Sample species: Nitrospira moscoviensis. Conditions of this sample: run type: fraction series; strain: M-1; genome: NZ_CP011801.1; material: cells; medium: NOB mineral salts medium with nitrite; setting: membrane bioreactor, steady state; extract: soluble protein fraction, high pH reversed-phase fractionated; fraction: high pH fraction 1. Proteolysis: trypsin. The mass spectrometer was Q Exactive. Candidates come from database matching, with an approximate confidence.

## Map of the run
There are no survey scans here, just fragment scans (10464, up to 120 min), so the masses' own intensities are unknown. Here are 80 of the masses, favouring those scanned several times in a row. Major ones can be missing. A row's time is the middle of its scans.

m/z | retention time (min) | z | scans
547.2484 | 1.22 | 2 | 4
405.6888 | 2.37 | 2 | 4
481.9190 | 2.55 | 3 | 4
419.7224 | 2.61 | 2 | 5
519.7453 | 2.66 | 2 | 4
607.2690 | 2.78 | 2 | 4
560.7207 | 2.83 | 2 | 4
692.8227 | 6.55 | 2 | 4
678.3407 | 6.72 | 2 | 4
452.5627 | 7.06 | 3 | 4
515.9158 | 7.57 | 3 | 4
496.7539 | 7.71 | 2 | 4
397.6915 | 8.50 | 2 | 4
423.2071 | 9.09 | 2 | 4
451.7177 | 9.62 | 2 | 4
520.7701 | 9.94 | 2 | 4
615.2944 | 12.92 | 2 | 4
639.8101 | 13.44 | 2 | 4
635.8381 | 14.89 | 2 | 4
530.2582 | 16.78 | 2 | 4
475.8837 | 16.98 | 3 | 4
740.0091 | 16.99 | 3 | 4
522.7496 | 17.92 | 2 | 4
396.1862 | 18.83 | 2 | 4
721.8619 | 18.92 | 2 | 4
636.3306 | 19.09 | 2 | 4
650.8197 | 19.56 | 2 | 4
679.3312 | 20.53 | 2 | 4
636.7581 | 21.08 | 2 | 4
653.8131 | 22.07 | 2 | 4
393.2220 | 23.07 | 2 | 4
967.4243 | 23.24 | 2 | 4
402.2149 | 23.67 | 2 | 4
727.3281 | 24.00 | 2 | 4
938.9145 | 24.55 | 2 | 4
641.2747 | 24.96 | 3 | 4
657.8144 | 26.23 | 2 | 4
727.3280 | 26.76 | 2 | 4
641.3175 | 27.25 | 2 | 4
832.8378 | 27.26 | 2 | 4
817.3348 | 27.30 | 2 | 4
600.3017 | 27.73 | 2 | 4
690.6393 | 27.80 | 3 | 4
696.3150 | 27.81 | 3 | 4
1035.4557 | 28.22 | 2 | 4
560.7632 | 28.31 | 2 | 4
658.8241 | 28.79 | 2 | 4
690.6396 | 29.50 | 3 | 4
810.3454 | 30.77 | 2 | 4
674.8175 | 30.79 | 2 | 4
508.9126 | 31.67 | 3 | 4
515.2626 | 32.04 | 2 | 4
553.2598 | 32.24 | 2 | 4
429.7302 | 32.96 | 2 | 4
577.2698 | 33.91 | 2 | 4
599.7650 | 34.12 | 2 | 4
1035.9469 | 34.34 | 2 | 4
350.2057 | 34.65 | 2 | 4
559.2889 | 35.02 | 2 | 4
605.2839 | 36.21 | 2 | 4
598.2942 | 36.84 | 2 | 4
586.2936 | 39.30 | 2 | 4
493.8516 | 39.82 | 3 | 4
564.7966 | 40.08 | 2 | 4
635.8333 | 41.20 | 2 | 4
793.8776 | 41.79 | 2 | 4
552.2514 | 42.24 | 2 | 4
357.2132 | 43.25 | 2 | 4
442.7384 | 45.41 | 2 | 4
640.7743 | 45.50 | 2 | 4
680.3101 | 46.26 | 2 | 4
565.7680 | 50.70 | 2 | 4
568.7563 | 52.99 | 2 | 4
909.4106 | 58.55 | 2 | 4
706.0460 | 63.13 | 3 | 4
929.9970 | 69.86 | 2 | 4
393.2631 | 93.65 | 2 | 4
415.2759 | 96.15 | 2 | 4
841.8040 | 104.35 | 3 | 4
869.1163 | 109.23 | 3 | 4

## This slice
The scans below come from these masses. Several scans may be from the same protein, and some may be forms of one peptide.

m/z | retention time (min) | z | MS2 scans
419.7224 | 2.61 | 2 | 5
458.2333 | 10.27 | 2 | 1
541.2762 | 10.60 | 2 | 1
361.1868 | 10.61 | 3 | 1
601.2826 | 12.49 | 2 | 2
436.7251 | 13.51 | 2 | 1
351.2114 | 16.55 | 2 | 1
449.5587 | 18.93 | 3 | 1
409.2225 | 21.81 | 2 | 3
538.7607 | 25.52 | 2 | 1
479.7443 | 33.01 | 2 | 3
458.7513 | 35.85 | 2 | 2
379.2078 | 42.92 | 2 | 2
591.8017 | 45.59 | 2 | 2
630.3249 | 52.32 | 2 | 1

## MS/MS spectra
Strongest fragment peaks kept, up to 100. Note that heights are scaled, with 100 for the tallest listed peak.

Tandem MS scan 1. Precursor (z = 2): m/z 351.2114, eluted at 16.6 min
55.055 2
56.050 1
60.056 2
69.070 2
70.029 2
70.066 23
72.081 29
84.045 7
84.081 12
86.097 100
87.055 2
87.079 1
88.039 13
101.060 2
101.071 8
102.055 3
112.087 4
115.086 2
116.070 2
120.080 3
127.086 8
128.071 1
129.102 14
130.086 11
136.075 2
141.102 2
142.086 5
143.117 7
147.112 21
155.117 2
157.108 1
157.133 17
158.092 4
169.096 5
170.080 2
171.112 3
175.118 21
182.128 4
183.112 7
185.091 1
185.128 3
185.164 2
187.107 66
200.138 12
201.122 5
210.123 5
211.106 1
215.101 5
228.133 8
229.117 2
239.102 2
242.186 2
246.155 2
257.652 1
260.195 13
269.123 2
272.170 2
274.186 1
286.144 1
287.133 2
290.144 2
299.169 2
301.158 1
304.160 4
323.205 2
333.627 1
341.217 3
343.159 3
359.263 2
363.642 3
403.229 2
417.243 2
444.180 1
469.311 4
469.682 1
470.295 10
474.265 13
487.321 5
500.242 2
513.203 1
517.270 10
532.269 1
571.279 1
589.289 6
Rank 1: no reliable match

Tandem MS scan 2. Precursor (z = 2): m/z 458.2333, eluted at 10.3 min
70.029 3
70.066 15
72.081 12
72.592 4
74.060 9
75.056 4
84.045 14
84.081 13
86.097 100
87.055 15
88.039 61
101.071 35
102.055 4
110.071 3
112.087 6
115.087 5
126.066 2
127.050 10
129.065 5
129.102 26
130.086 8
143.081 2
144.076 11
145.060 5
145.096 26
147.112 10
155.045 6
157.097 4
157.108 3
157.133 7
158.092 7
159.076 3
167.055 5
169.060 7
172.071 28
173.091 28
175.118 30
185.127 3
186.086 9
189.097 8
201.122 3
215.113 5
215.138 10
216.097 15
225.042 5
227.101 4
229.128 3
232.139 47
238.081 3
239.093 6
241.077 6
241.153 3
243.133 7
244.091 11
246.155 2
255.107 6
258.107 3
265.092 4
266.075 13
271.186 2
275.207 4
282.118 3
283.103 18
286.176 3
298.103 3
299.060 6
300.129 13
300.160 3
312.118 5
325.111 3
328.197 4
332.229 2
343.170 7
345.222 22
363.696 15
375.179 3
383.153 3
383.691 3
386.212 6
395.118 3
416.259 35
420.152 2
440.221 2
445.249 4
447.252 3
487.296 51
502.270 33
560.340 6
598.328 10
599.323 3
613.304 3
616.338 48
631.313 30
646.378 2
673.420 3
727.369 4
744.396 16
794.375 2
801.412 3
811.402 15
Rank 1: NGQEAALGR, 0.99
From: Chromosome partition protein Smc (smc, A0A0K2G869)
Fragment ions: 84.045 [imm(E-18)], 86.097 [imm(L/I)], 87.055 [a1], 101.071 [imm(Q)], 102.055 [imm(E)], 112.087 [imm(R-17)], 115.087 [internal AA-28], 143.081 [internal AA], 144.076 [a2], 155.045 [b2-17], 157.108 [y1-18], 157.133 [internal AL-28], 158.092 [y1-17], 172.071 [b2], 175.118 [y1], 185.127 [internal AL], 186.086 [internal GQ], 215.113 [y2-17], 232.139 [y2], 258.107 [internal QE], 282.118 [b3-18], 283.103 [b3-17], 300.129 [b3], 300.160 [y6-17(2+)], 328.197 [y3-17], 345.222 [y3], 363.696 [y7-18(2+)], 416.259 [y4], 487.296 [y5], 598.328 [y6-18], 616.338 [y6], 727.369 [y7-17], 744.396 [y7], 801.412 [y8]
Likely interfering peptide: TAIEGGAAAR, charge 2, m/z 458.74; its peaks: 173.091 [b2], 246.155 [y2], 286.176 [b3], 445.249 [y5], 502.270 [y6], 631.313 [y7]

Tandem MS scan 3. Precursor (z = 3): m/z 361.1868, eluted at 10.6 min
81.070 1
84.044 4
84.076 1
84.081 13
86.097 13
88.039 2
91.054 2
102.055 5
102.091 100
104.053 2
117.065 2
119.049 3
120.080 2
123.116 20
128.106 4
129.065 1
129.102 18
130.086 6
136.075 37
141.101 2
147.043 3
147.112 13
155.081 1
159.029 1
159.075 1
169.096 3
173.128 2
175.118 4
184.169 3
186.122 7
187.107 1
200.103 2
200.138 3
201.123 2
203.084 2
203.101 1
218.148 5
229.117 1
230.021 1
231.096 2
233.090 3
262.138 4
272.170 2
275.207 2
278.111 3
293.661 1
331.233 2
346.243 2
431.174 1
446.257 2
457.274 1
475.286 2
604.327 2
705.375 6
Rank 1: YNVTEEAKK, 0.99
From: Uncharacterized protein (NITMOv2_3986, A0A0K2GHD6)
Fragment ions: 84.044 [imm(E-18)], 84.081 [imm(K-17)], 102.055 [imm(E)], 129.102 [y1-18], 130.086 [y1-17], 136.075 [imm(Y)], 147.112 [y1], 275.207 [y2], 278.111 [b2], 293.661 [y5-18(2+)], 346.243 [y3], 431.174 [internal TEEA], 457.274 [y4-18], 475.286 [y4], 604.327 [y5], 705.375 [y6]

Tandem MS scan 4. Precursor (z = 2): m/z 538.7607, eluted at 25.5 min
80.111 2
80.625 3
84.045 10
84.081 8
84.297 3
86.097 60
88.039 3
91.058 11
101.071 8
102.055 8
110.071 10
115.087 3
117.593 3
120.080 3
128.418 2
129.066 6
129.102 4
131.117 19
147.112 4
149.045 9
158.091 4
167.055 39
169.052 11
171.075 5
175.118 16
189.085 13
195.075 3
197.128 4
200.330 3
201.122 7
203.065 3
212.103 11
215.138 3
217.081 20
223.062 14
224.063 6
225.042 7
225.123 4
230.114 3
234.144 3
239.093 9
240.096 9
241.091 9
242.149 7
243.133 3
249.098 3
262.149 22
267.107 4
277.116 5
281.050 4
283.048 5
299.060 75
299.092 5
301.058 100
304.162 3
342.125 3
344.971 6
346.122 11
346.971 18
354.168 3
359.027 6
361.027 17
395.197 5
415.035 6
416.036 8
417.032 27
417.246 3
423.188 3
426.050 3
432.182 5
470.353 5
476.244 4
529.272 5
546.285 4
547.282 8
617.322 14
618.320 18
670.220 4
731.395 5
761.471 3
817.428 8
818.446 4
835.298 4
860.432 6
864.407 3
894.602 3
Rank 1: SEELAAVDSR, 0.90
From: Chromosome partition protein Smc (smc, A0A0K2G869)
Fragment ions: 84.045 [imm(E-18)], 86.097 [imm(L/I)], 88.039 [imm(D)], 102.055 [imm(E)], 158.091 [y1-17], 175.118 [y1], 189.085 [a2], 217.081 [b2], 242.149 [internal AAV], 262.149 [y2], 346.122 [b3], 476.244 [y4], 529.272 [y5-18], 547.282 [y5], 618.320 [y6], 731.395 [y7]

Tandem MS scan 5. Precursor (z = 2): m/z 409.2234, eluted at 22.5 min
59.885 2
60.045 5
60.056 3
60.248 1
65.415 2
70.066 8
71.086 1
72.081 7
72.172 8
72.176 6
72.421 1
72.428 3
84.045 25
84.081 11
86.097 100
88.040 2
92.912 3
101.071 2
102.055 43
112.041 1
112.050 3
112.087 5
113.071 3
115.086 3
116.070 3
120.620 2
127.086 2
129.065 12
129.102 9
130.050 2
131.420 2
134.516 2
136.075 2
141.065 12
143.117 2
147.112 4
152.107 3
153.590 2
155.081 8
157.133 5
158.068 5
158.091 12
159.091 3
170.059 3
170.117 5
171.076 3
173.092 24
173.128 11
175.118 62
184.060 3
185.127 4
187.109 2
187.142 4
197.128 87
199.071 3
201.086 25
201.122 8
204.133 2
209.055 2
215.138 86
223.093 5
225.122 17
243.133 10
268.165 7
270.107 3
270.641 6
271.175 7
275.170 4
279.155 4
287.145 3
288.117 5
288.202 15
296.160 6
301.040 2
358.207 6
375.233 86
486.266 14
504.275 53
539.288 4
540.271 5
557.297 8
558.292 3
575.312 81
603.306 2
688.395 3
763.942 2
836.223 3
Rank 1: ELAESLR, 0.99
From: Chromosome partition protein Smc (smc, A0A0K2G869)
Fragment ions: 60.045 [imm(S)], 84.045 [imm(E-18)], 86.097 [imm(L/I)], 102.055 [a1], 112.087 [imm(R-17)], 157.133 [internal LA-28], 158.091 [y1-17], 173.092 [internal AE-28], 173.128 [internal SL-28], 175.118 [y1], 185.127 [internal LA], 201.086 [internal AE], 201.122 [internal SL], 215.138 [a2], 225.122 [b2-18], 243.133 [b2], 270.107 [internal AES-18], 271.175 [y2-17], 279.155 [y5-18(2+)], 288.117 [internal AES], 288.202 [y2], 296.160 [b3-18], 358.207 [y3-17], 375.233 [y3], 486.266 [y4-18], 504.275 [y4], 557.297 [y5-18], 575.312 [y5], 688.395 [y6]

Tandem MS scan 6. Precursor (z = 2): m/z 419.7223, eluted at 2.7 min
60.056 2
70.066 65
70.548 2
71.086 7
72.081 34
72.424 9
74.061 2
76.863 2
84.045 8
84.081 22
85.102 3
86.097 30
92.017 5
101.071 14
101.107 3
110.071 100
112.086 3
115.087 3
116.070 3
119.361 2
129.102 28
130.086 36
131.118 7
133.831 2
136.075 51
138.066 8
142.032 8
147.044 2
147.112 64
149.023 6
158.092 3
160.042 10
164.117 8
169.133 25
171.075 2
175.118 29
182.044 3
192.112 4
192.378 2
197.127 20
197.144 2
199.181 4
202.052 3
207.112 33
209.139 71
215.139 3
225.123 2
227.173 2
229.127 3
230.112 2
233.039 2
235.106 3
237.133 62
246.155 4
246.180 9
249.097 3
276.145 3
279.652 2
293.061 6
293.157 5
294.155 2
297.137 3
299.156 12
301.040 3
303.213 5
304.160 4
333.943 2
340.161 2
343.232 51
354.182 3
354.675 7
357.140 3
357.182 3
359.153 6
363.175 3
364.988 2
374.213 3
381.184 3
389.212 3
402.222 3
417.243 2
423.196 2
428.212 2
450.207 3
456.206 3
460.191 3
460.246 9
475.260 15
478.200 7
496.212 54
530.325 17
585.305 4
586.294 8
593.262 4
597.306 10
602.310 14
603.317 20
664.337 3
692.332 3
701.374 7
Rank 1: HVGSDPVK, 0.99
From: RNA polymerase sigma factor SigA (rpoD, A0A0K2G9K6)
Fragment ions: 70.066 [imm(P)], 72.081 [imm(V)], 84.081 [imm(K-17)], 101.107 [imm(K)], 110.071 [imm(H)], 129.102 [y1-18], 130.086 [y1-17], 147.112 [y1], 169.133 [internal PV-28], 197.127 [internal PV], 209.139 [a2], 237.133 [b2], 246.180 [y2], 276.145 [b3-18], 294.155 [b3], 297.137 [b6(2+)], 343.232 [y3], 357.140 [internal GSDP], 359.153 [internal VGSD], 363.175 [b4-18], 381.184 [b4], 478.200 [b5-18], 496.212 [b5], 593.262 [b6], 602.310 [y6], 664.337 [a7], 692.332 [b7], 701.374 [y7]

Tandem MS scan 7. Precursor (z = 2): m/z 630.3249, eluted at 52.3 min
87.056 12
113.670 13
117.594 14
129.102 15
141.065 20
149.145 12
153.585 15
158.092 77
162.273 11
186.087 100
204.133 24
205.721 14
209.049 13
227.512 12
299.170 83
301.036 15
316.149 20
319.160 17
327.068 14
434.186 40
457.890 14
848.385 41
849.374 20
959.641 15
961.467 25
Rank 1: NAIISEVVDDGK, 0.99
From: Tll0287-like domain-containing protein (NITMOv2_1386, A0A0K2GA34)
Fragment ions: 87.056 [a1], 129.102 [y1-18], 158.092 [a2], 186.087 [b2], 204.133 [y2], 299.170 [b3], 316.149 [internal SEV], 319.160 [y3], 434.186 [y4]

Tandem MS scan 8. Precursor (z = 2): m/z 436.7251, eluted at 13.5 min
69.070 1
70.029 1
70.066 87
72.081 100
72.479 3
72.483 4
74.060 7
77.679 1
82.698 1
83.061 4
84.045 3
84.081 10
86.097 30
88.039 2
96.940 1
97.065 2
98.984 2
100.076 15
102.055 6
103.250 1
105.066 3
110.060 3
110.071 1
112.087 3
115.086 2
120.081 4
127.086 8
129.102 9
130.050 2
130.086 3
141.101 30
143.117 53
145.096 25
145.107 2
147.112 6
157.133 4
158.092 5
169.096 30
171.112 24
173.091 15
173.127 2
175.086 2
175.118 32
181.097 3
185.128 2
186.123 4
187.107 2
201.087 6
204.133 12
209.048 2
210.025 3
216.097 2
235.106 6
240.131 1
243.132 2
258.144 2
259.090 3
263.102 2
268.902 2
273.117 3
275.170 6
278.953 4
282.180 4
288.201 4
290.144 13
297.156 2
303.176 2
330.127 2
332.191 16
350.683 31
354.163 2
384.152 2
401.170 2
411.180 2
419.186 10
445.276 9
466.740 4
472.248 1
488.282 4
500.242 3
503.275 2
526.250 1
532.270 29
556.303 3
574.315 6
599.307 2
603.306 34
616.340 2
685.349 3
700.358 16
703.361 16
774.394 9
Rank 1: ATPAIEDR, 0.99
From: Putative 2-deoxycytidine 5-triphosphate deaminase (NITMOv2_4080, A0A0K2GHY9)
Fragment ions: 70.066 [imm(P)], 74.060 [imm(T)], 84.045 [imm(E-18)], 86.097 [imm(L/I)], 88.039 [imm(D)], 102.055 [imm(E)], 112.087 [imm(R-17)], 145.096 [a2], 158.092 [y1-17], 173.091 [b2], 175.118 [y1], 273.117 [y2-17], 282.180 [internal PAI], 290.144 [y2], 350.683 [y6(2+)], 419.186 [y3], 526.250 [internal PAIED], 532.270 [y4], 603.306 [y5], 700.358 [y6]
Likely interfering peptide: VAEELGAGK, charge 2, m/z 437.24; its peaks: 147.112 [y1], 171.112 [b2], 204.133 [y2], 275.170 [y3], 332.191 [y4], 445.276 [y5], 574.315 [y6], 703.361 [y7], 774.394 [y8]

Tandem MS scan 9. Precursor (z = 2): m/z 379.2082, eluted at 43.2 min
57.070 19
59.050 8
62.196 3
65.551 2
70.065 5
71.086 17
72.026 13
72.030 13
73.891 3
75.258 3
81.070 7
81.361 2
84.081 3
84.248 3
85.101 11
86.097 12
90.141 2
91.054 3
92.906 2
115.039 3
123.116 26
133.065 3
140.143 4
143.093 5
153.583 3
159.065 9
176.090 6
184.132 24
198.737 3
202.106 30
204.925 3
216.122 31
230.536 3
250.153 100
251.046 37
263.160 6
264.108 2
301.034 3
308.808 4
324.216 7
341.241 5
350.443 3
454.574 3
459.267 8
Rank 1: no confident match

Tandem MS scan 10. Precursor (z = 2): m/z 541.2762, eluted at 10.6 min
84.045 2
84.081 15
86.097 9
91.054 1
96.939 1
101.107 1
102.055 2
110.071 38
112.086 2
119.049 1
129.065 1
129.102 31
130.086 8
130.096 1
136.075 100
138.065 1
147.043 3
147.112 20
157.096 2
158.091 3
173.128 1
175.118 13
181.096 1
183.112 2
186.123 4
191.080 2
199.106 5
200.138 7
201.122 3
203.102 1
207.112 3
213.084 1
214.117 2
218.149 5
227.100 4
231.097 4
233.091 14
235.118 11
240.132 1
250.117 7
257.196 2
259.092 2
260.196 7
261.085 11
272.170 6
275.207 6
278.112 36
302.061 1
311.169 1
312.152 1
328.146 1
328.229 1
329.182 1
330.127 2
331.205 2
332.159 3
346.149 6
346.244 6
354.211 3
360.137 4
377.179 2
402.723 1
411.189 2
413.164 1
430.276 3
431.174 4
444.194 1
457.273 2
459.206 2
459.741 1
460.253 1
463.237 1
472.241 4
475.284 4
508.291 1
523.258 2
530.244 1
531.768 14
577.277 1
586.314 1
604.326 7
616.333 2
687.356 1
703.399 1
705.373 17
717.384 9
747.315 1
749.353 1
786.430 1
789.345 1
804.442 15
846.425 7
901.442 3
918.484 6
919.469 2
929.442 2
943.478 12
The same neutral mass as scan 3, at another charge and at about the same time. The peaks in common include scan 3's b2, y1, y2, y3, y4, y5 and y6.
Rank 1: YNVTEEAKK, 0.99
From: Uncharacterized protein (NITMOv2_3986, A0A0K2GHD6)
Fragment ions: 84.045 [imm(E-18)], 84.081 [imm(K-17)], 101.107 [imm(K)], 102.055 [imm(E)], 129.102 [y1-18], 130.086 [y1-17], 136.075 [imm(Y)], 147.112 [y1], 173.128 [internal VT-28], 183.112 [internal VT-18], 186.123 [internal NV-28], 200.138 [internal AK], 201.122 [internal VT], 203.102 [internal TE-28], 213.084 [internal TE-18], 214.117 [internal NV], 231.097 [internal TE], 250.117 [a2], 257.196 [y2-18], 259.092 [internal EE], 261.085 [b2-17], 275.207 [y2], 278.112 [b2], 311.169 [internal EAK-18], 328.229 [y3-18], 329.182 [internal EAK], 330.127 [internal EEA], 346.244 [y3], 360.137 [internal TEE], 377.179 [b3], 402.723 [y7(2+)], 431.174 [internal TEEA], 457.273 [y4-18], 459.206 [internal VTEE], 459.741 [y8(2+)], 475.284 [y4], 586.314 [y5-18], 604.326 [y5], 687.356 [y6-18], 705.373 [y6], 786.430 [y7-18], 804.442 [y7], 918.484 [y8]

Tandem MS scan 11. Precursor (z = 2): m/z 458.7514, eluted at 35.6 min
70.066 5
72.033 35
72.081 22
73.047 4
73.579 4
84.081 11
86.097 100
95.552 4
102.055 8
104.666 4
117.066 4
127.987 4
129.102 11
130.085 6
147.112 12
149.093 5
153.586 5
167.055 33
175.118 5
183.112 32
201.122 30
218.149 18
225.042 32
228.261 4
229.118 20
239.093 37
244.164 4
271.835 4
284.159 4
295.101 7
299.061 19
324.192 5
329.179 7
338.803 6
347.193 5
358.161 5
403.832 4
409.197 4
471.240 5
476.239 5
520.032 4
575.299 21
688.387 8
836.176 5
Rank 1: EVLDLEAK, 0.99
From: Chromosome partition protein Smc (smc, A0A0K2G869)
Fragment ions: 72.081 [imm(V)], 84.081 [imm(K-17)], 86.097 [imm(L/I)], 102.055 [a1], 129.102 [y1-18], 130.085 [y1-17], 147.112 [y1], 201.122 [a2], 218.149 [y2], 229.118 [b2], 324.192 [b3-18], 329.179 [y3-18], 347.193 [y3], 358.161 [internal DLE], 471.240 [internal LDLE], 575.299 [y5], 688.387 [y6]

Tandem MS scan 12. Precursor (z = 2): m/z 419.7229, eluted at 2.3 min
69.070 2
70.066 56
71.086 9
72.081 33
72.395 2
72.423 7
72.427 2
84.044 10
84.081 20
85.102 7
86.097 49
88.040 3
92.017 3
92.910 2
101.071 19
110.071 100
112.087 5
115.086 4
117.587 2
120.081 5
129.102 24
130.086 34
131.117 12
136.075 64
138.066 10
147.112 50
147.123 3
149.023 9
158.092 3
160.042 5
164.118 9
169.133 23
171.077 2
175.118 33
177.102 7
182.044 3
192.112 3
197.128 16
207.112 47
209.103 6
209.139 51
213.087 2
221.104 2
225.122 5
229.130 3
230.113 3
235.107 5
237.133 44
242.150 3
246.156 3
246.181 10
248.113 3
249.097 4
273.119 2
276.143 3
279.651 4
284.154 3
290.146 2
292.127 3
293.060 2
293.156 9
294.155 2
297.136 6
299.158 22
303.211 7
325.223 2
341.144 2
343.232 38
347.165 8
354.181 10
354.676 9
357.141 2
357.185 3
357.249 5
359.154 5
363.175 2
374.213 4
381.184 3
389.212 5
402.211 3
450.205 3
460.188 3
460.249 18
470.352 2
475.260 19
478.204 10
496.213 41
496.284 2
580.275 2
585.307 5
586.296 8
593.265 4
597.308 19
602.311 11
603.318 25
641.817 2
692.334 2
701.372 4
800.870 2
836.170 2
Same precursor as scan 6 and at about the same time. Shared peaks include scan 6's b5, b6, b6(2+), b7, y1, y2, y3 and y6.
Rank 1: HVGSDPVK, 0.99
From: RNA polymerase sigma factor SigA (rpoD, A0A0K2G9K6)
Fragment ions: 70.066 [imm(P)], 72.081 [imm(V)], 84.081 [imm(K-17)], 88.040 [imm(D)], 110.071 [imm(H)], 129.102 [y1-18], 130.086 [y1-17], 147.112 [y1], 169.133 [internal PV-28], 197.128 [internal PV], 209.139 [a2], 213.087 [internal DP], 237.133 [b2], 246.181 [y2], 276.143 [b3-18], 294.155 [b3], 297.136 [b6(2+)], 325.223 [y3-18], 343.232 [y3], 357.141 [internal GSDP], 359.154 [internal VGSD], 363.175 [b4-18], 381.184 [b4], 478.204 [b5-18], 496.213 [b5], 593.265 [b6], 602.311 [y6], 692.334 [b7]

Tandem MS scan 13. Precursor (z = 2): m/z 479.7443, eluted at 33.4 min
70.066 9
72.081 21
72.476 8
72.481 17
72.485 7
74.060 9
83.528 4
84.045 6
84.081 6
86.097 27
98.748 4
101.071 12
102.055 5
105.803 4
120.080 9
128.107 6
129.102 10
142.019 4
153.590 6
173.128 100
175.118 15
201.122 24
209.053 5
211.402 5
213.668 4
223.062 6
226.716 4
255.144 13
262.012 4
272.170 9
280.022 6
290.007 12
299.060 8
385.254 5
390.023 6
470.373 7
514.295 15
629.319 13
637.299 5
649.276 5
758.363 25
Rank 1: TVEDELPR, 0.99
From: Sigma54 dependent transcriptional regulator (NITMOv2_4539, A0A0K2GIZ2)
Fragment ions: 70.066 [imm(P)], 72.081 [imm(V)], 74.060 [a1], 84.045 [imm(E-18)], 86.097 [imm(L/I)], 102.055 [imm(E)], 173.128 [a2], 175.118 [y1], 201.122 [b2], 255.144 [y2-17], 272.170 [y2], 385.254 [y3], 514.295 [y4], 629.319 [y5], 758.363 [y6]

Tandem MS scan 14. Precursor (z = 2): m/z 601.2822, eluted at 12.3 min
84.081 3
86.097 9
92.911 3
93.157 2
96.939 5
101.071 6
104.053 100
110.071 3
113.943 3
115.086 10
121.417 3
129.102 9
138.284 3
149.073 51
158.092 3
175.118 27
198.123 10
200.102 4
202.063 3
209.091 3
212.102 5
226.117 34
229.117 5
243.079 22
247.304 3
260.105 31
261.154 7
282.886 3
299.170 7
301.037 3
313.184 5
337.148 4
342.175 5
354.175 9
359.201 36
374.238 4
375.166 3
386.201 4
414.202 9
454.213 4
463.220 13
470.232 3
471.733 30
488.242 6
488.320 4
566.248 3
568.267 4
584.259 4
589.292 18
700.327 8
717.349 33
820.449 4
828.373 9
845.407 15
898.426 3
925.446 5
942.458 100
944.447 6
Rank 1: MQPQQTEPSR, 0.99
From: lipopolysaccharide heptosyltransferase II (gmhB, A0A0K2GGF9)
Fragment ions: 101.071 [imm(Q)], 104.053 [imm(M)], 158.092 [y1-17], 175.118 [y1], 198.123 [internal QP-28], 226.117 [internal QP], 243.079 [b2-17], 260.105 [b2], 342.175 [y3-17], 354.175 [internal QPQ], 359.201 [y3], 414.202 [y7-18(2+)], 463.220 [y8-17(2+)], 470.232 [y4-18], 471.733 [y8(2+)], 488.242 [y4], 589.292 [y5], 700.327 [y6-17], 717.349 [y6], 828.373 [y7-17], 845.407 [y7], 942.458 [y8]

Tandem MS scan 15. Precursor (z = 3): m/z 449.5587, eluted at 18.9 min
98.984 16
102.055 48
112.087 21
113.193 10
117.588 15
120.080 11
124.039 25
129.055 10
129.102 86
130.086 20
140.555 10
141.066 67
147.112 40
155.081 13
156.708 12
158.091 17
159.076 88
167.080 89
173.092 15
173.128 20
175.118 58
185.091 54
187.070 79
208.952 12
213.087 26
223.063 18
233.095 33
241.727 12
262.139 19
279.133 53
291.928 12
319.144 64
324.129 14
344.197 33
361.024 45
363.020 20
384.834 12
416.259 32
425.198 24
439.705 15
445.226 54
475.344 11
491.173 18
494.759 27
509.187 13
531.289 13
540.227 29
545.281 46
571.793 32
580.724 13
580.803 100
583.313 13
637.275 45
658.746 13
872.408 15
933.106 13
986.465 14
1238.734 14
Rank 1: GEATVSDRDLQR, 0.99
From: Putative 2-deoxycytidine 5-triphosphate deaminase (NITMOv2_4080, A0A0K2GHY9)
Fragment ions: 102.055 [imm(E)], 112.087 [imm(R-17)], 158.091 [y1-17], 159.076 [a2], 175.118 [y1], 187.070 [b2], 344.197 [y5(2+)], 416.259 [y3], 445.226 [y7(2+)], 494.759 [y8(2+)], 531.289 [y4], 545.281 [y9(2+)], 571.793 [y10-18(2+)], 580.803 [y10(2+)]

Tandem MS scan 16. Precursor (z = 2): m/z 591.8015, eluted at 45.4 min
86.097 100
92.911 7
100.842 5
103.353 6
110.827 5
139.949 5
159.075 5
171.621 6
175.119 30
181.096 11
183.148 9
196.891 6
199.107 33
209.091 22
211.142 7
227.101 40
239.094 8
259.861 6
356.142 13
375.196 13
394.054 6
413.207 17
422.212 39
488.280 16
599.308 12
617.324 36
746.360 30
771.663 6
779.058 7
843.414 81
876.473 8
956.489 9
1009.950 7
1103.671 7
Rank 1: EPLPEEIAER, 0.99
From: RNA polymerase sigma factor SigA (rpoD, A0A0K2G9K6)
Fragment ions: 86.097 [imm(L/I)], 175.119 [y1], 183.148 [internal PL-28], 199.107 [a2], 209.091 [b2-18], 211.142 [internal PL], 227.101 [b2], 356.142 [internal PEE], 375.196 [y3], 413.207 [y7-18(2+)], 422.212 [y7(2+)], 488.280 [y4], 599.308 [y5-18], 617.324 [y5], 746.360 [y6], 843.414 [y7], 956.489 [y8]

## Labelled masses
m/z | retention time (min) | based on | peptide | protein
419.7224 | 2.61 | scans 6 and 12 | HVGSDPVK | rpoD
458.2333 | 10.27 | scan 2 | NGQEAALGR | smc
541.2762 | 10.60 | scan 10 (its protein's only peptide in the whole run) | YNVTEEAKK | Uncharacterized protein (A0A0K2GHD6) (rests on one peptide)
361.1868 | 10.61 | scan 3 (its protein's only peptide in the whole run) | YNVTEEAKK | Uncharacterized protein (A0A0K2GHD6) (rests on one peptide)
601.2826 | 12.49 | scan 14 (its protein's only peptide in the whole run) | MQPQQTEPSR | gmhB (rests on one peptide)
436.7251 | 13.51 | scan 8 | ATPAIEDR | Putative 2-deoxycytidine 5-triphosphate deaminase (A0A0K2GHY9)
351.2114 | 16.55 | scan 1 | unlabelled | -
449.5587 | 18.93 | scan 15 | GEATVSDRDLQR | Putative 2-deoxycytidine 5-triphosphate deaminase (A0A0K2GHY9)
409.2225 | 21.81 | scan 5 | ELAESLR | smc
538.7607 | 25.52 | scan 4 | SEELAAVDSR | smc
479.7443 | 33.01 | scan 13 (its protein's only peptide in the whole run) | TVEDELPR | Sigma54 dependent transcriptional regulator (A0A0K2GIZ2) (rests on one peptide)
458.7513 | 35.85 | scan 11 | EVLDLEAK | smc
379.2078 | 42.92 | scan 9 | unlabelled | -
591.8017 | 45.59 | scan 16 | EPLPEEIAER | rpoD
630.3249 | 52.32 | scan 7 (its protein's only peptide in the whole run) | NAIISEVVDDGK | Tll0287-like domain-containing protein (A0A0K2GA34) (rests on one peptide)

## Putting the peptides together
- Scans 2, 4, 5 and 11: 4 peptides of Chromosome partition protein Smc (smc, A0A0K2G869). These scans cover residues 494-503, 695-702, 733-739 and 802-810 of its 1228 residues.
- Scans 6, 12 and 16: 2 peptides of RNA polymerase sigma factor SigA (rpoD, A0A0K2G9K6). These scans cover residues 221-228 and 468-477 of its 605 residues.
- Scans 8 and 15: 2 peptides of Putative 2-deoxycytidine 5-triphosphate deaminase (NITMOv2_4080, A0A0K2GHY9). These scans cover residues 26-33 and 174-185 of its 384 residues.